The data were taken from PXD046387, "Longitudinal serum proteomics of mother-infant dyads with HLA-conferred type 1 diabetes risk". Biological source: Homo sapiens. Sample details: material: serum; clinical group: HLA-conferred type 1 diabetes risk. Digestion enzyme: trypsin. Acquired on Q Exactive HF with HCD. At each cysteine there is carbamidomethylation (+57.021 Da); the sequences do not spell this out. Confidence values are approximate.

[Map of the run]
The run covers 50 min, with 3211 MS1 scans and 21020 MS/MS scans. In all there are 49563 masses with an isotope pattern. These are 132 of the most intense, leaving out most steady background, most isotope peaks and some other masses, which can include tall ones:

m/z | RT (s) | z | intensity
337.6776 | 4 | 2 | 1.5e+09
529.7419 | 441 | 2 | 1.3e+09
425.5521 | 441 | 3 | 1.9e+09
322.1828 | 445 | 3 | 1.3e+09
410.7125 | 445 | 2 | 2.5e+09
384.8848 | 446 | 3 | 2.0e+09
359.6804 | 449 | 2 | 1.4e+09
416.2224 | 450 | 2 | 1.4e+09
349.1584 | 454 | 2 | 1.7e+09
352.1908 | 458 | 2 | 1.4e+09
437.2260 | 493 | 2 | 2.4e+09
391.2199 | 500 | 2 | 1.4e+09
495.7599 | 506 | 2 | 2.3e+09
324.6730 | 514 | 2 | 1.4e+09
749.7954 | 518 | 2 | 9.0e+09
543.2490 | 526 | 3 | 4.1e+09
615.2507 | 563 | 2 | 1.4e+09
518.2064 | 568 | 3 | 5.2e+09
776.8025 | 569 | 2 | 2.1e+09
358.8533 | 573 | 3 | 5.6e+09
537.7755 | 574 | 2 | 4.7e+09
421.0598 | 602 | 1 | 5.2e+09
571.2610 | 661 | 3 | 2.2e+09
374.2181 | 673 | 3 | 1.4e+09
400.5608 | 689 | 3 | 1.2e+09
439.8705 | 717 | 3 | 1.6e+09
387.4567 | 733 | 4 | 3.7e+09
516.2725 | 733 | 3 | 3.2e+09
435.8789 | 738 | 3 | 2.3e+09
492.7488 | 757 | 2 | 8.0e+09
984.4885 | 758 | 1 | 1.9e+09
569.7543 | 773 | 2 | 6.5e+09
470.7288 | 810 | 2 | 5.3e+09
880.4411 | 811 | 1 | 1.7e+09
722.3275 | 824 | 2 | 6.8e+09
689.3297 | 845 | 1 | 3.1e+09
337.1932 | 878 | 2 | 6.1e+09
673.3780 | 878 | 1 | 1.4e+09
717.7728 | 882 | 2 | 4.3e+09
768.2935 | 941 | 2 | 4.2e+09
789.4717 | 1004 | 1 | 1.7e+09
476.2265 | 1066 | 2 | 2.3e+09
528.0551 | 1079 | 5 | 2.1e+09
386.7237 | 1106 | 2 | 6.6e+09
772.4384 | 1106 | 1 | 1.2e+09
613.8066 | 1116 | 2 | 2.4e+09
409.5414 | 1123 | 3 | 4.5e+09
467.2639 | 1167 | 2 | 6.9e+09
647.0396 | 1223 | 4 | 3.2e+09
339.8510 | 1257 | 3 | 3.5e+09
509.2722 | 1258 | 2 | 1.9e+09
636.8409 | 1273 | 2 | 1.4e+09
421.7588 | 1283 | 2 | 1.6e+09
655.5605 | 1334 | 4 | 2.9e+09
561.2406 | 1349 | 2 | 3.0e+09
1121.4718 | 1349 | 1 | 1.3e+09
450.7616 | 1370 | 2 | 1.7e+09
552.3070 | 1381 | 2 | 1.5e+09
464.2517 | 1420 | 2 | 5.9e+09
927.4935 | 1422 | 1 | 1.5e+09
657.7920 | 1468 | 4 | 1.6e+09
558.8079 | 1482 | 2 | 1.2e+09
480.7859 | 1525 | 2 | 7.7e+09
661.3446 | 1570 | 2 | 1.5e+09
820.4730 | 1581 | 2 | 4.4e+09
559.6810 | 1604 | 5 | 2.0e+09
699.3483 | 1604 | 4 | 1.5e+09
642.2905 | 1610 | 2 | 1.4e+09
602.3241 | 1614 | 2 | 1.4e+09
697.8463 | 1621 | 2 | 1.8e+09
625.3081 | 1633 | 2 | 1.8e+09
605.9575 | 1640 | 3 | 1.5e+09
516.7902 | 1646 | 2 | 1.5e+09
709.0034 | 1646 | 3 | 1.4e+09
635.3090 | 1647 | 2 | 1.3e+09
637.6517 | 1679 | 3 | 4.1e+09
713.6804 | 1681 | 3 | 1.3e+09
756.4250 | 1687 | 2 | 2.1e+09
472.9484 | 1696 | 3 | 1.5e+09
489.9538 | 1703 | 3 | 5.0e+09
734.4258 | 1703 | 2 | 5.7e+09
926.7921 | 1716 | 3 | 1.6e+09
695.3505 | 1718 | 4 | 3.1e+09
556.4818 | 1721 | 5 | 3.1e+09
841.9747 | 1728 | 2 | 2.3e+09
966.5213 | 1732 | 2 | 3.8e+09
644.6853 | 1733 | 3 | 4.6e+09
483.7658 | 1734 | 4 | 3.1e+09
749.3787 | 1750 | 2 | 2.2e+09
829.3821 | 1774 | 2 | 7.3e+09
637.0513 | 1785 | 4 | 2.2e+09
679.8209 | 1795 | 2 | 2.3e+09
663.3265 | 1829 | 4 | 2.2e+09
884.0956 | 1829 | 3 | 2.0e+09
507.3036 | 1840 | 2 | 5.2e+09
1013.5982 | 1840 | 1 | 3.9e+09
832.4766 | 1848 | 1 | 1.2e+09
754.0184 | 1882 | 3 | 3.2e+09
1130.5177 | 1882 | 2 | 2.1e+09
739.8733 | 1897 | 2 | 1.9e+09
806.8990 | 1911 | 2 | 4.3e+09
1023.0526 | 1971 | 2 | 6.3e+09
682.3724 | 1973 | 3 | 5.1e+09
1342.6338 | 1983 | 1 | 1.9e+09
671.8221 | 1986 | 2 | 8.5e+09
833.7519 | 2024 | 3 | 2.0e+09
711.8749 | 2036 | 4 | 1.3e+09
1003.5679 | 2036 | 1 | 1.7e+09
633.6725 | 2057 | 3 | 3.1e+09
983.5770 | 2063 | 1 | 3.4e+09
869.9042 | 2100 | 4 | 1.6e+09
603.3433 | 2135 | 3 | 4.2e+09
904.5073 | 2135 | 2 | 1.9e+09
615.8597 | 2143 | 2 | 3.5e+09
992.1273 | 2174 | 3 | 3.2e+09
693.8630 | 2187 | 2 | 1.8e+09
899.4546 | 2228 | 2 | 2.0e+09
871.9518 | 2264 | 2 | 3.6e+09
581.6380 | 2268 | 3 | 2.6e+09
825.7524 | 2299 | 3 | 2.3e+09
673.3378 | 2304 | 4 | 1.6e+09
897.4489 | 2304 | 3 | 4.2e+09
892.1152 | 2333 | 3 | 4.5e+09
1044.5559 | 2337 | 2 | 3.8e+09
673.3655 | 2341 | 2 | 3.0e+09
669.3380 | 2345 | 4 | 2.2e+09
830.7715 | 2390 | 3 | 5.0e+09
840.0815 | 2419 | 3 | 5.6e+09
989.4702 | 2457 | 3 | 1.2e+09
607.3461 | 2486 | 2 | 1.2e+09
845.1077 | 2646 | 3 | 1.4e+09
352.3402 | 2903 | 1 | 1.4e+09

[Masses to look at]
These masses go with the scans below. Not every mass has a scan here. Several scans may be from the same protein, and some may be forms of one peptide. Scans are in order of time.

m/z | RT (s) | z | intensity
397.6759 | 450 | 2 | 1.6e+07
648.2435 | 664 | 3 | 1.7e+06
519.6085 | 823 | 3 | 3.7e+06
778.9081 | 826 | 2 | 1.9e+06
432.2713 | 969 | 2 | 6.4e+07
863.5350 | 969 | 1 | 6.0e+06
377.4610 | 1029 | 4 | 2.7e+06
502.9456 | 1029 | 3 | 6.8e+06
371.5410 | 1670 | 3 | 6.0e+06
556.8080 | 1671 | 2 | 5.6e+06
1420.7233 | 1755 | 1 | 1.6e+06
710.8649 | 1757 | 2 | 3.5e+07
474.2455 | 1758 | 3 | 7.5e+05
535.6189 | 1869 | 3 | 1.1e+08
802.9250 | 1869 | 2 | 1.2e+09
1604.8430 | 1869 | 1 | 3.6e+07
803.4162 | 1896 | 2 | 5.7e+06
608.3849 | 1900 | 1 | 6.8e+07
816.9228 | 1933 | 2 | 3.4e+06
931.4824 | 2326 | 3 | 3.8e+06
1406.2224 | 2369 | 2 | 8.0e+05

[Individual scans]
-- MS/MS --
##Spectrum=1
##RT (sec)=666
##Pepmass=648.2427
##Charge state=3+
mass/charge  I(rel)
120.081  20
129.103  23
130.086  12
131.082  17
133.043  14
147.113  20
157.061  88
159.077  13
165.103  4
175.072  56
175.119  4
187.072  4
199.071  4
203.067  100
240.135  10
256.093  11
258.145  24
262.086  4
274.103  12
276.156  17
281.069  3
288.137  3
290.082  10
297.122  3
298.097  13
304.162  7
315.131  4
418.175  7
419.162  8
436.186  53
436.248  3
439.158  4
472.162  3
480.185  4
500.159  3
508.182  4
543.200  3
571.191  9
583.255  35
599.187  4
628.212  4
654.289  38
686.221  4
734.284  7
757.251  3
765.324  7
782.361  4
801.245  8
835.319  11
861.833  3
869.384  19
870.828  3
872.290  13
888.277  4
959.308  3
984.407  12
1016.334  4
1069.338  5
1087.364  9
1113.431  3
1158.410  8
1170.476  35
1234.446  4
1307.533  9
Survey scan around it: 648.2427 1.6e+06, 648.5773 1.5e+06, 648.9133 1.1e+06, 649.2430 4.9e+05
Peak identities: y1+ +K (147.11), y2+ +E (276.16), y3+ +C (436.19), y4+ +F (583.26), y5+ +A (654.29), y6+ +Q (782.36), y7+ +S (869.38), y8+ +D (984.41), y10+ +GE (1170.48), y11+ +H (1307.53), y12++ +C (734.28), y14++ +SD (835.32), y15++ +A (870.83), b2+ +SD (203.07), b3+ +A (274.10), b9+ (959.31), y1-H2O+ (129.10), y1-NH3+ (130.09), y2-H2O+ (258.15), y3-H2O+ (418.18), y3-NH3+ (419.16), y6-NH3+ (765.32), y15-H2O++ (861.83), b3-H2O+ (256.09), a2+ (175.07), int(AS-CO) (131.08), int(AS) (159.08), int(DA) (187.07), int(CE-CO) (262.09), int(CE) (290.08), int(CH) (298.10), int(HGED) (439.16), int(SDCH) (500.16), imm(F) (120.08), imm(C(cam)) (133.04)
Rank 1: SDASDCHGEDSQAFCEK
Confidence: 0.99
Source protein: Alpha-2-macroglobulin (A2M, P01023)

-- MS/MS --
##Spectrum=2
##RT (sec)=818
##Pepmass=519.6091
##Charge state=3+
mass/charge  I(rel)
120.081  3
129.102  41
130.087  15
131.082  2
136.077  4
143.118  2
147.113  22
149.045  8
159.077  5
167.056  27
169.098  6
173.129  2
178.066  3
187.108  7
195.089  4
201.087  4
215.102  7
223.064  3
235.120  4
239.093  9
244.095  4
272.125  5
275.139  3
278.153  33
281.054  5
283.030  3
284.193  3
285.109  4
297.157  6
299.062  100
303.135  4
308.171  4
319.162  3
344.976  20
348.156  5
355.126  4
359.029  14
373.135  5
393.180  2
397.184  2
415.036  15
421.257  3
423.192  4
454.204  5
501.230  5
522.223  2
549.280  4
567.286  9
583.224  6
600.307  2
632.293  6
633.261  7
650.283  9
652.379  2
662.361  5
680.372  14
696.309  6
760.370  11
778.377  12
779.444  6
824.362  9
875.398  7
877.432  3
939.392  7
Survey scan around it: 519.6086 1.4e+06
Peak identities: y1+ +K (147.11), y2+ +M (278.15), y3+ +D (393.18), y4+ +E (522.22), y5+ +Q (650.28), y6+ +K (778.38), b2+ +TG (159.08), b4+ +TH (397.18), b5+ +G (454.20), b6+ +L (567.29), b7+ +L (680.37), b8+ +V (779.44), y1-H2O+ (129.10), y1-NH3+ (130.09), y5-NH3+ (633.26), y6-H2O+ (760.37), b6-H2O+ (549.28), b6-H2O++ (275.14), b7-H2O+ (662.36), a2+ (131.08), a7+ (652.38), int(HGL) (308.17), int(QED-H2O) (355.13), int(QED) (373.14), int(HGLL) (421.26), int(KQED) (501.23)
Rank 1: TGTHGLLVKQEDMK
Confidence: 0.99
Source protein: Alpha-2-macroglobulin (A2M, P01023)
Apparently also in the isolation window: VDGALCM(+15.99)EK (2+), giving b2+ (215.10), b3+ (272.13), y3+ (423.19), y4+ (583.22), y5+ (696.31), y7+ (824.36), y8+ (939.39)

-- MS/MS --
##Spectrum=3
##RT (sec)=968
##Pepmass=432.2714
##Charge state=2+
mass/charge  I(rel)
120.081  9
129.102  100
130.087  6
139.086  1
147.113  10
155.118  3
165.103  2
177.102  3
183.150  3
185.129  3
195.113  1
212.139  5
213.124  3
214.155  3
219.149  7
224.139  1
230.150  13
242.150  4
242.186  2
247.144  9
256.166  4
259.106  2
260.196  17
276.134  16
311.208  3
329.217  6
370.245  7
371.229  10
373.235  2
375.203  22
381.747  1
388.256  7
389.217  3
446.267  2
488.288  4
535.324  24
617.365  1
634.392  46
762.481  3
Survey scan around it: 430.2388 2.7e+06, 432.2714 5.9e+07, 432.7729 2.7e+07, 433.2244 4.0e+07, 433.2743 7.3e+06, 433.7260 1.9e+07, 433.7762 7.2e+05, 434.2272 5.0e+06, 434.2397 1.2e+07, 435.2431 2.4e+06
Peak identities: y1+ +K (147.11), y2+ +L (260.20), y3+ +Q (388.26), y4+ +F (535.32), y5+ +V (634.39), y6+ +K (762.48), y6++ (381.75), b2+ +TK (230.15), b3+ +V (329.22), y1-H2O+ (129.10), y1-NH3+ (130.09), y2-H2O+ (242.19), y3-H2O+ (370.25), y3-NH3+ (371.23), y5-NH3+ (617.37), y6-NH3++ (373.24), b2-H2O+ (212.14), b2-NH3+ (213.12), b3-H2O+ (311.21), int(QL-CO) (214.16), int(VF-CO) (219.15), int(QL) (242.15), int(VF) (247.14), int(FQ) (276.13), int(VFQ) (375.20), int(FQL) (389.22), int(VFQL) (488.29), imm(F) (120.08)
Rank 1: TKVFQLK
Confidence: 0.98
Source protein: Alpha-2-macroglobulin (A2M, P01023)

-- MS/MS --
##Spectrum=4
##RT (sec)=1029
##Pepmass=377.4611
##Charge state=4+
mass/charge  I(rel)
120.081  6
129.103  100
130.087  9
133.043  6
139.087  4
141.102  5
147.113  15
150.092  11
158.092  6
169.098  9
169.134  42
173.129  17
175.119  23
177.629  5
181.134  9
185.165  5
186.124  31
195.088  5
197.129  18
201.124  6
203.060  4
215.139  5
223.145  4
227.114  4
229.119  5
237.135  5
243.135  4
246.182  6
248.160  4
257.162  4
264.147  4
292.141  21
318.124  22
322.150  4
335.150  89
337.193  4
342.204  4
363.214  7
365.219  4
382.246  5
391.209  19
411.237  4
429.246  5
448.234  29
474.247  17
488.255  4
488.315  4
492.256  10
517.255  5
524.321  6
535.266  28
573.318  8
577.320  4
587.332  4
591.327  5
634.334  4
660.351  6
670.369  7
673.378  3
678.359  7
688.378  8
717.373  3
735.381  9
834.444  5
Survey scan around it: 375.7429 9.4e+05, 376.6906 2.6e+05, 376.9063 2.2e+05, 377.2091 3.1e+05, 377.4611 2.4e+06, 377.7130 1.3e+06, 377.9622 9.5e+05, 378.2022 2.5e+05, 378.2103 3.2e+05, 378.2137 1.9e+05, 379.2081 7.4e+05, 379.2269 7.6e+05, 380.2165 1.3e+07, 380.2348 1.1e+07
Peak identities: y1+ +R (175.12), y2+ +C (335.15), y3+ +I (448.23), y4+ +S (535.27), y5+ +V (634.33), y6+ +T (735.38), y7+ +V (834.44), b2+ +GK (186.12), b4+ +PV (382.25), b7+ +PGH (673.38), b7++ (337.19), y1-NH3+ (158.09), y2-NH3+ (318.12), y4-H2O+ (517.26), y6-H2O+ (717.37), b2-NH3+ (169.10), b4-NH3+ (365.22), int(PGH) (292.14), int(VPGH) (391.21), int(PGHVT) (492.26), int(PVPGHV) (587.33), int(PGHVTV) (591.33), imm(C(cam)) (133.04)
Rank 1: GKPVPGHVTVSICR
Confidence: 0.99
Source protein: Alpha-2-macroglobulin (A2M, P01023)

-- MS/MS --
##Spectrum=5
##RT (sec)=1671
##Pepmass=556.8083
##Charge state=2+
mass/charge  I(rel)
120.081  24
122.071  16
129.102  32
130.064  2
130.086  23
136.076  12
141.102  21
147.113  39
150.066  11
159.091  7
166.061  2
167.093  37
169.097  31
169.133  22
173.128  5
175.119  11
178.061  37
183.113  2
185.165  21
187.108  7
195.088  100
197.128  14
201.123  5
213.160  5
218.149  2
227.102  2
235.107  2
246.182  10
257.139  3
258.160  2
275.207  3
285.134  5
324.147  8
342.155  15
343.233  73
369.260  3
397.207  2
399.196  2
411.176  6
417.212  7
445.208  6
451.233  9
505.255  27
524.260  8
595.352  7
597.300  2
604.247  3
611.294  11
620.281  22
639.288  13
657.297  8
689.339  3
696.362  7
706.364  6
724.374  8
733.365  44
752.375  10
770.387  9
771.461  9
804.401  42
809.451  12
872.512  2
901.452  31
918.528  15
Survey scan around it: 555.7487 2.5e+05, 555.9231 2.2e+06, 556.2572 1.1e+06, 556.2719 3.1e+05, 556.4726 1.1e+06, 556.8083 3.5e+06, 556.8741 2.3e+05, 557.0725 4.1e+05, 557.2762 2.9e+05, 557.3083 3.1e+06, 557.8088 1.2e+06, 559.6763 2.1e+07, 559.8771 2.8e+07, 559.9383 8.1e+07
Peak identities: y1+ +K (147.11), y2+ +V (246.18), y3+ +P (343.23), y7+ (771.46), y8+ +F (918.53), b2+ +GH (195.09), b3+ +F (342.16), b6+ +SIS(+27.99) (657.30), b7+ +I (770.39), y1-H2O+ (129.10), y1-NH3+ (130.09), b3-H2O+ (324.15), b4-H2O+ (411.18), b5-H2O+ (524.26), b6-H2O+ (639.29), b7-H2O+ (752.38), a2+ (167.09), int(PV-CO) (169.13), int(SI-CO) (173.13), int(SI-H2O) (183.11), int(PV) (197.13), int(SI) (201.12), int(FS) (235.11), int(HF-CO) (257.14), int(HF) (285.13), imm(F) (120.08)
Rank 1: GHFSIS(+27.99)IPVK
Confidence: 0.90
Source protein: Alpha-2-macroglobulin (A2M, P01023)

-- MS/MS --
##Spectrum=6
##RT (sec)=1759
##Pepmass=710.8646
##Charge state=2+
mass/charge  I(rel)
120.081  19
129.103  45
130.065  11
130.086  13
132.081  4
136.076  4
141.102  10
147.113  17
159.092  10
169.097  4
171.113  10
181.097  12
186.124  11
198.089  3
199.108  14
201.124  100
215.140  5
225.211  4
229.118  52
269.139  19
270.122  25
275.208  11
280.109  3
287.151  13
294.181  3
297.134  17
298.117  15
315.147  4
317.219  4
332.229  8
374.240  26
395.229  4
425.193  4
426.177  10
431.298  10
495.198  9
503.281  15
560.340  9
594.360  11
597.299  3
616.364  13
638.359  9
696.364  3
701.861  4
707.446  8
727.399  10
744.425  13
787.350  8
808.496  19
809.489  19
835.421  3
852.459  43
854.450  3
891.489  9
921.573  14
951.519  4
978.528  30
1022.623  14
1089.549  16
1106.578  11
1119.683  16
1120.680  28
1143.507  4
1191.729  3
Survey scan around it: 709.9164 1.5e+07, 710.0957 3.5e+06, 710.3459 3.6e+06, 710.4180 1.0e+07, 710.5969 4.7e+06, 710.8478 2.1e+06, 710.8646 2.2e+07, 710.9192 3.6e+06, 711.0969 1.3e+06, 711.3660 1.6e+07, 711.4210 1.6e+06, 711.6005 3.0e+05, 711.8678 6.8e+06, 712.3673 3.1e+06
Peak identities: y1+ +K (147.11), y3+ +GL (317.22), y4+ +G (374.24), y5+ +E (503.28), y6+ +L (616.36), y7+ +Q (744.43), y8+ +F (891.49), y9+ +S (978.53), y10+ +Q (1106.58), b2+ +QW (315.15), y1-H2O+ (129.10), y1-NH3+ (130.09), y7-NH3+ (727.40), y10-NH3+ (1089.55), b2-H2O+ (297.13), b2-NH3+ (298.12), b3-H2O+ (425.19), b3-NH3+ (426.18), b6-H2O+ (787.35), b10-H2O+ (1143.51), a2+ (287.15), prec-H2O++ (701.86), imm(F) (120.08), imm(W) (159.09)
Rank 1: QWQSFQLEGGLK
Confidence: 0.99
Source protein: Alpha-2-macroglobulin (A2M, P01023)

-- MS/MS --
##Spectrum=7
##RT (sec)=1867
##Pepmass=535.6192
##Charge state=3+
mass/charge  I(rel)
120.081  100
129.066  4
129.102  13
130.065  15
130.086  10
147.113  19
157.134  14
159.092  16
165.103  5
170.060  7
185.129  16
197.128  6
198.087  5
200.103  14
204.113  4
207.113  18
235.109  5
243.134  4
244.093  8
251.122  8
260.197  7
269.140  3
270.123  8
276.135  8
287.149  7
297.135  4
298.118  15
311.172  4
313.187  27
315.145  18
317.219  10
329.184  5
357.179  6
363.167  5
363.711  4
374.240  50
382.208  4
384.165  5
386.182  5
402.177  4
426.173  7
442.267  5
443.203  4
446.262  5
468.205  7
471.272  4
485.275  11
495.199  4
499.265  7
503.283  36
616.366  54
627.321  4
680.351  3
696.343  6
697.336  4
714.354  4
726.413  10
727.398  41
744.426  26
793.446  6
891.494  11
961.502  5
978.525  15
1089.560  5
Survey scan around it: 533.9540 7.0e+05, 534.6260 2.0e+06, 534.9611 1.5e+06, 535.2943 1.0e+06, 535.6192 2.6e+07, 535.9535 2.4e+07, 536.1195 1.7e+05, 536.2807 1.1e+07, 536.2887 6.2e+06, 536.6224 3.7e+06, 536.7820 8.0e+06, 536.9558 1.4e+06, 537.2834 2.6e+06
Relative to scan 6, the neutral mass is about 184.12 Da heavier. Shared peaks include that scan's y1+, y3+, y4+, y5+, y6+, y7+, y8+ and y9+. Moved by the same mass: that scan's b2+ to 499.27 (b4+ here).
Peak identities: y1+ +K (147.11), y2+ +L (260.20), y3+ +G (317.22), y4+ +G (374.24), y5+ +E (503.28), y6+ +L (616.37), y7+ +Q (744.43), y8+ +F (891.49), y9+ +S (978.53), b2+ +IA (185.13), b3+ +Q (313.19), b4+ +W (499.27), b5+ +Q (627.32), b6+ +S (714.35), y1-H2O+ (129.10), y1-NH3+ (130.09), y5-H2O+ (485.28), y7-H2O+ (726.41), y7-NH3+ (727.40), y7-H2O++ (363.71), y9-NH3+ (961.50), y10-NH3+ (1089.56), b6-H2O+ (696.34), b6-NH3+ (697.34), a2+ (157.13), a4+ (471.27), int(AQ) (200.10), int(SF-CO) (207.11), int(SF) (235.11), int(LE) (243.13), int(EGG) (244.09), int(FQ) (276.14), int(QW-CO) (287.15), int(QW) (315.15), int(LEGG) (357.18), int(QSF) (363.17), int(WQS-H2O) (384.17), int(AQW) (386.18), int(WQS) (402.18), int(QWQ) (443.20), imm(F) (120.08), imm(W) (159.09)
Rank 1: IAQWQSFQLEGGLK
Confidence: 0.99
Source protein: Alpha-2-macroglobulin (A2M, P01023)

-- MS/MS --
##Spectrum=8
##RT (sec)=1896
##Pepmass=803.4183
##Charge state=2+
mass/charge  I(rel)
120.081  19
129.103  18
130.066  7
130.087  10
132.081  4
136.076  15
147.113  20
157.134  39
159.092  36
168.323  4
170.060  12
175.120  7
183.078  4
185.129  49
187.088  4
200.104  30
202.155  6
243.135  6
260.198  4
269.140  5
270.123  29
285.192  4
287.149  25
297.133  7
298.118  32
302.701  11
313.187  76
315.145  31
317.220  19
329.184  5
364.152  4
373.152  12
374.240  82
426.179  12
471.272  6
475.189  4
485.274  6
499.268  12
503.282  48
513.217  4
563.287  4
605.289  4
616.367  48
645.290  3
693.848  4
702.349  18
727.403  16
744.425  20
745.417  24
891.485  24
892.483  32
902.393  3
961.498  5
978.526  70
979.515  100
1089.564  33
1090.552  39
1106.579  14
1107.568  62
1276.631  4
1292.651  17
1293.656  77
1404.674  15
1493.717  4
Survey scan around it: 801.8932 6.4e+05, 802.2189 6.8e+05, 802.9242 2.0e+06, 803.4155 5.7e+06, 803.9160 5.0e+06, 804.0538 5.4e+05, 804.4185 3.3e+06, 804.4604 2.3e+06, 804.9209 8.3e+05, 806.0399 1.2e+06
Relative to scan 7, the neutral mass is about 0.99 Da heavier. Recurring here: scan 7's b3+, b4+, y1+, y2+, y3+, y4+, y5+ and y6+. Shifted by that mass: that scan's y7+ to 745.42, y8+ to 892.48, y9+ to 979.52.
Peak identities: y1+ +K (147.11), y2+ +L (260.20), y3+ +G (317.22), y4+ +G (374.24), y5+ +E (503.28), y6+ +L (616.37), y7+ +Q(+0.98) (745.42), y8+ +F (892.48), y9+ +S (979.52), y10+ +Q (1107.57), y11+ +W (1293.66), b2+ +IA (185.13), b3+ +Q (313.19), b4+ +W (499.27), y1-H2O+ (129.10), y1-NH3+ (130.09), y5-H2O+ (485.27), y7-H2O+ (727.40), y9-H2O+ (961.50), y10-H2O+ (1089.56), y10-NH3+ (1090.55), y11-NH3+ (1276.63), y12-NH3+ (1404.67), y12-H2O++ (702.35), a2+ (157.13), a3+ (285.19), a4+ (471.27), int(AQ) (200.10), int(Q(+0.98)L) (243.14), int(QW-CO) (287.15), int(QW) (315.15), int(SFQ(+0.98)) (364.15), imm(F) (120.08), imm(W) (159.09)
Rank 1: IAQWQSFQ(+0.98)LEGGLK
Confidence: 0.85
Competing matches: IAQWQ(+0.98)SFQLEGGLK (confidence 0.10)
Too few site-determining ions to place the modification firmly.
Source protein: Alpha-2-macroglobulin (A2M, P01023)

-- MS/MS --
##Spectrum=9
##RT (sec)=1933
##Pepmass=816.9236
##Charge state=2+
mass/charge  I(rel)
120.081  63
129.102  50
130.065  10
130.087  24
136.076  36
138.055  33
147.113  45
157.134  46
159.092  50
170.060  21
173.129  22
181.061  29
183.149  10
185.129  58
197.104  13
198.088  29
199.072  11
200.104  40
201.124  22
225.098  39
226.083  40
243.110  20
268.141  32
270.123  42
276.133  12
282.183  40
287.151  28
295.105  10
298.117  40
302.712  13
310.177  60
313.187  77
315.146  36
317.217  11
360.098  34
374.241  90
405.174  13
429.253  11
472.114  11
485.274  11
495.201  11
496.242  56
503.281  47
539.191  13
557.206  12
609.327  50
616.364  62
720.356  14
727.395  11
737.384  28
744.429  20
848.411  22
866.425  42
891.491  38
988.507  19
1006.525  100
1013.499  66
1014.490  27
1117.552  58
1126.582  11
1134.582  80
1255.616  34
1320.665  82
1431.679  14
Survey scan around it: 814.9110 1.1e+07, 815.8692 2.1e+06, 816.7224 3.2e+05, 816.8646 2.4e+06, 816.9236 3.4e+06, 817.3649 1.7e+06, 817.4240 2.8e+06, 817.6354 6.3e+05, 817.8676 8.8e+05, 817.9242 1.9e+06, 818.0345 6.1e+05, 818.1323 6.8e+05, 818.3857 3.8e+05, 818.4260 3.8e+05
Relative to scan 7, the neutral mass is about 28.00 Da heavier. The peaks in common include scan 7's b3+, y1+, y3+, y4+, y5+, y6+, y7+ and y8+. Shifted by that mass: scan 7's y9+ to 1006.53.
Peak identities: y1+ +K (147.11), y3+ +GL (317.22), y4+ +G (374.24), y5+ +E (503.28), y6+ +L (616.36), y7+ +Q (744.43), y8+ +F (891.49), y9+ +S(+27.99) (1006.53), y10+ +Q (1134.58), y11+ +W (1320.67), b2+ +IA (185.13), b3+ +Q (313.19), y1-H2O+ (129.10), y1-NH3+ (130.09), y5-H2O+ (485.27), y7-NH3+ (727.40), y9-H2O+ (988.51), y10-NH3+ (1117.55), y12-NH3+ (1431.68), a2+ (157.13), int(AQ) (200.10), int(FQ) (276.13), int(QW-CO) (287.15), int(QW) (315.15), imm(F) (120.08), imm(W) (159.09)
Rank 1: IAQWQS(+27.99)FQLEGGLK
Confidence: 0.90
Source protein: Alpha-2-macroglobulin (A2M, P01023)

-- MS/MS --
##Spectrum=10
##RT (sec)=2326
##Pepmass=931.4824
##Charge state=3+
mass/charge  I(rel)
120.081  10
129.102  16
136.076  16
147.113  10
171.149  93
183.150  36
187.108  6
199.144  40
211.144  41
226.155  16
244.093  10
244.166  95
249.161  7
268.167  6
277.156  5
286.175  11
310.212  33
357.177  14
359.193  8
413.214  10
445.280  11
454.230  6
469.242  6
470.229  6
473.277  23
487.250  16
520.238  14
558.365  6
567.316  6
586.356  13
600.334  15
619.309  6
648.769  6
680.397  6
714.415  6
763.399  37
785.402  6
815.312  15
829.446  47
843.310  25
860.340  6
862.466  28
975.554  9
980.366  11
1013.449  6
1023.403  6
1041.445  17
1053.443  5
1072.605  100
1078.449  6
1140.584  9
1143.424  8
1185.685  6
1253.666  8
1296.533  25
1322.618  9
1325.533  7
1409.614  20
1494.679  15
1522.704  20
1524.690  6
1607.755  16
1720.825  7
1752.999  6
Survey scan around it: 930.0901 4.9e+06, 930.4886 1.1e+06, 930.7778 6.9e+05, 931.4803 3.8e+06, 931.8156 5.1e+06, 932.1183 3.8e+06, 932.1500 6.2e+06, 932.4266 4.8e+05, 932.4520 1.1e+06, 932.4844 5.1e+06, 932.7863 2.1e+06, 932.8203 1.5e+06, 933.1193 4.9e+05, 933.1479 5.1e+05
Peak identities: y1+ +K (147.11), y2+ +P (244.17), y3+ +D (359.19), y4+ +Q (487.25), y5+ +I (600.33), y6+ +Y (763.40), y7+ +V (862.47), y8+ +L (975.55), y9+ +P (1072.61), y10+ +I (1185.69), y12++ +EL (714.42), b2+ +VV (199.14), b3+ +S (286.18), b9+ (1041.45), b13+ (1494.68), b14+ +L (1607.76), b15+ +I (1720.83), y1-H2O+ (129.10), y2-H2O+ (226.16), y4-H2O+ (469.24), y4-NH3+ (470.23), b3-H2O+ (268.17), a2+ (171.15), a9+ (1013.45), int(PL-CO) (183.15), int(VS) (187.11), int(PL) (211.14), int(EN) (244.09), int(YI-CO) (249.16), int(YI) (277.16), int(PLV) (310.21), int(LNE) (357.18), int(PLNE) (454.23), int(PLVY) (473.28), int(YIQD) (520.24), int(PLNEL) (567.32), int(PLNELI) (680.40), imm(F) (120.08), imm(Y) (136.08)
Rank 1: VVSMD(-18.01)ENFHPLNELIPLVYIQDPK
Confidence: 0.55
Competing matches: VVSMDE(-18.01)NFHPLNELIPLVYIQDPK (confidence 0.25)
Too few site-determining ions to place the modification firmly.
Source protein: Alpha-2-macroglobulin (A2M, P01023), if the peptide is right

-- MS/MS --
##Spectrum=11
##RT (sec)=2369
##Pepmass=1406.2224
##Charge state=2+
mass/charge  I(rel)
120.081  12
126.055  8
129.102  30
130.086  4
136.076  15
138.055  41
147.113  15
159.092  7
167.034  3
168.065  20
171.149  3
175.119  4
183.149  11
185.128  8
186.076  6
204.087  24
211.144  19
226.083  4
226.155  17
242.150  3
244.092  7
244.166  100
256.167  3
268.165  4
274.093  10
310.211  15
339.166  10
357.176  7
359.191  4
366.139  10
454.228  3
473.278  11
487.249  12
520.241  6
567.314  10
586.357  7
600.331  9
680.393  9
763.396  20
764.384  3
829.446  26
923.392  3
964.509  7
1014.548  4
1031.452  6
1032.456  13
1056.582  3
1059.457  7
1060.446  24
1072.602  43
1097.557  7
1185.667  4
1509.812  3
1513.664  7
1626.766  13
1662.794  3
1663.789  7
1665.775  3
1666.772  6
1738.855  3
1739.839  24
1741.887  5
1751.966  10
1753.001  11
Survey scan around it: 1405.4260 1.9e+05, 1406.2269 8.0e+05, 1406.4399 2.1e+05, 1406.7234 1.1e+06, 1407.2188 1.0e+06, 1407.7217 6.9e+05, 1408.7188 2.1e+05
Peak identities: y1+ +K (147.11), y2+ +P (244.17), y3+ +D (359.19), y4+ +Q (487.25), y5+ +I (600.33), y6+ +Y (763.40), y9+ +PLV (1072.60), y10+ +I (1185.67), y15+ (1751.97), b8+ (923.39), b9+ +H (1060.45), b13+ (1513.66), b14+ +L (1626.77), b15+ +I (1739.84), y1-H2O+ (129.10), y1-NH3+ (130.09), y2-H2O+ (226.16), b3-H2O+ (268.17), b19-H2O++ (1097.56), a2+ (171.15), int(PL-CO) (183.15), int(PL) (211.14), int(NE-H2O) (226.08), int(IQ) (242.15), int(NE) (244.09), int(PLV) (310.21), int(LNE-H2O) (339.17), int(LNE) (357.18), int(PLNE) (454.23), int(PLVY) (473.28), int(YIQD) (520.24), int(PLNEL) (567.31), int(PLVYI) (586.36), int(PLNELI) (680.39), imm(F) (120.08), imm(Y) (136.08)
Rank 1: VVSMDEN(+0.98)FHPLNELIPLVYIQDPK
Confidence: 0.70
Competing matches: VVSMDENFHPLN(+0.98)ELIPLVYIQDPK (confidence 0.05)
Too few site-determining ions to place the modification firmly.
Source protein: Alpha-2-macroglobulin (A2M, P01023), if the peptide is right

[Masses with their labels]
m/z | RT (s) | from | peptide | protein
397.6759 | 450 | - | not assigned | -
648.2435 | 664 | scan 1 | SDASDCHGEDSQAFCEK | A2M
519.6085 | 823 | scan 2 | TGTHGLLVKQEDMK | A2M
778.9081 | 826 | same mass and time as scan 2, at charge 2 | TGTHGLLVKQEDMK | A2M
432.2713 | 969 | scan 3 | TKVFQLK | A2M
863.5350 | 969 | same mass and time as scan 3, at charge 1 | TKVFQLK | A2M
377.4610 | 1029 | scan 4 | GKPVPGHVTVSICR | A2M
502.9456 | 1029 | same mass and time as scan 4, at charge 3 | GKPVPGHVTVSICR | A2M
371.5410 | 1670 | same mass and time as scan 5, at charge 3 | GHFSIS(+27.99)IPVK | A2M
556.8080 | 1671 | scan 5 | GHFSIS(+27.99)IPVK | A2M
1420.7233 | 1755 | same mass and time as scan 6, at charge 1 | QWQSFQLEGGLK | A2M
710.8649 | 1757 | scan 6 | QWQSFQLEGGLK | A2M
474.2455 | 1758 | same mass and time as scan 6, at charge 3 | QWQSFQLEGGLK | A2M
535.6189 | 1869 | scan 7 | IAQWQSFQLEGGLK | A2M
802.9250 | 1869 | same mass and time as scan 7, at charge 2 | IAQWQSFQLEGGLK | A2M
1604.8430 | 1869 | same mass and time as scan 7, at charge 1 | IAQWQSFQLEGGLK | A2M
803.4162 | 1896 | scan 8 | IAQWQSFQ(+0.98)LEGGLK (site uncertain) | A2M
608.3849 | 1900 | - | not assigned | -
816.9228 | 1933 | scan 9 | IAQWQS(+27.99)FQLEGGLK | A2M
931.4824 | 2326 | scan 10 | VVSMD(-18.01)ENFHPLNELIPLVYIQDPK (uncertain) | A2M, if the peptide is right
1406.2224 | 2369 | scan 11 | VVSMDEN(+0.98)FHPLNELIPLVYIQDPK (uncertain) | A2M, if the peptide is right

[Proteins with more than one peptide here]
- Scans 1, 2, 3, 4, 5, 6, 7, 8 and 9: 7 peptides of Alpha-2-macroglobulin (A2M, P01023). These scans cover residues 175-188, 257-270, 273-289, 306-312 and 508-531 of its 1474 residues. Scans 10 and 11 may belong here too.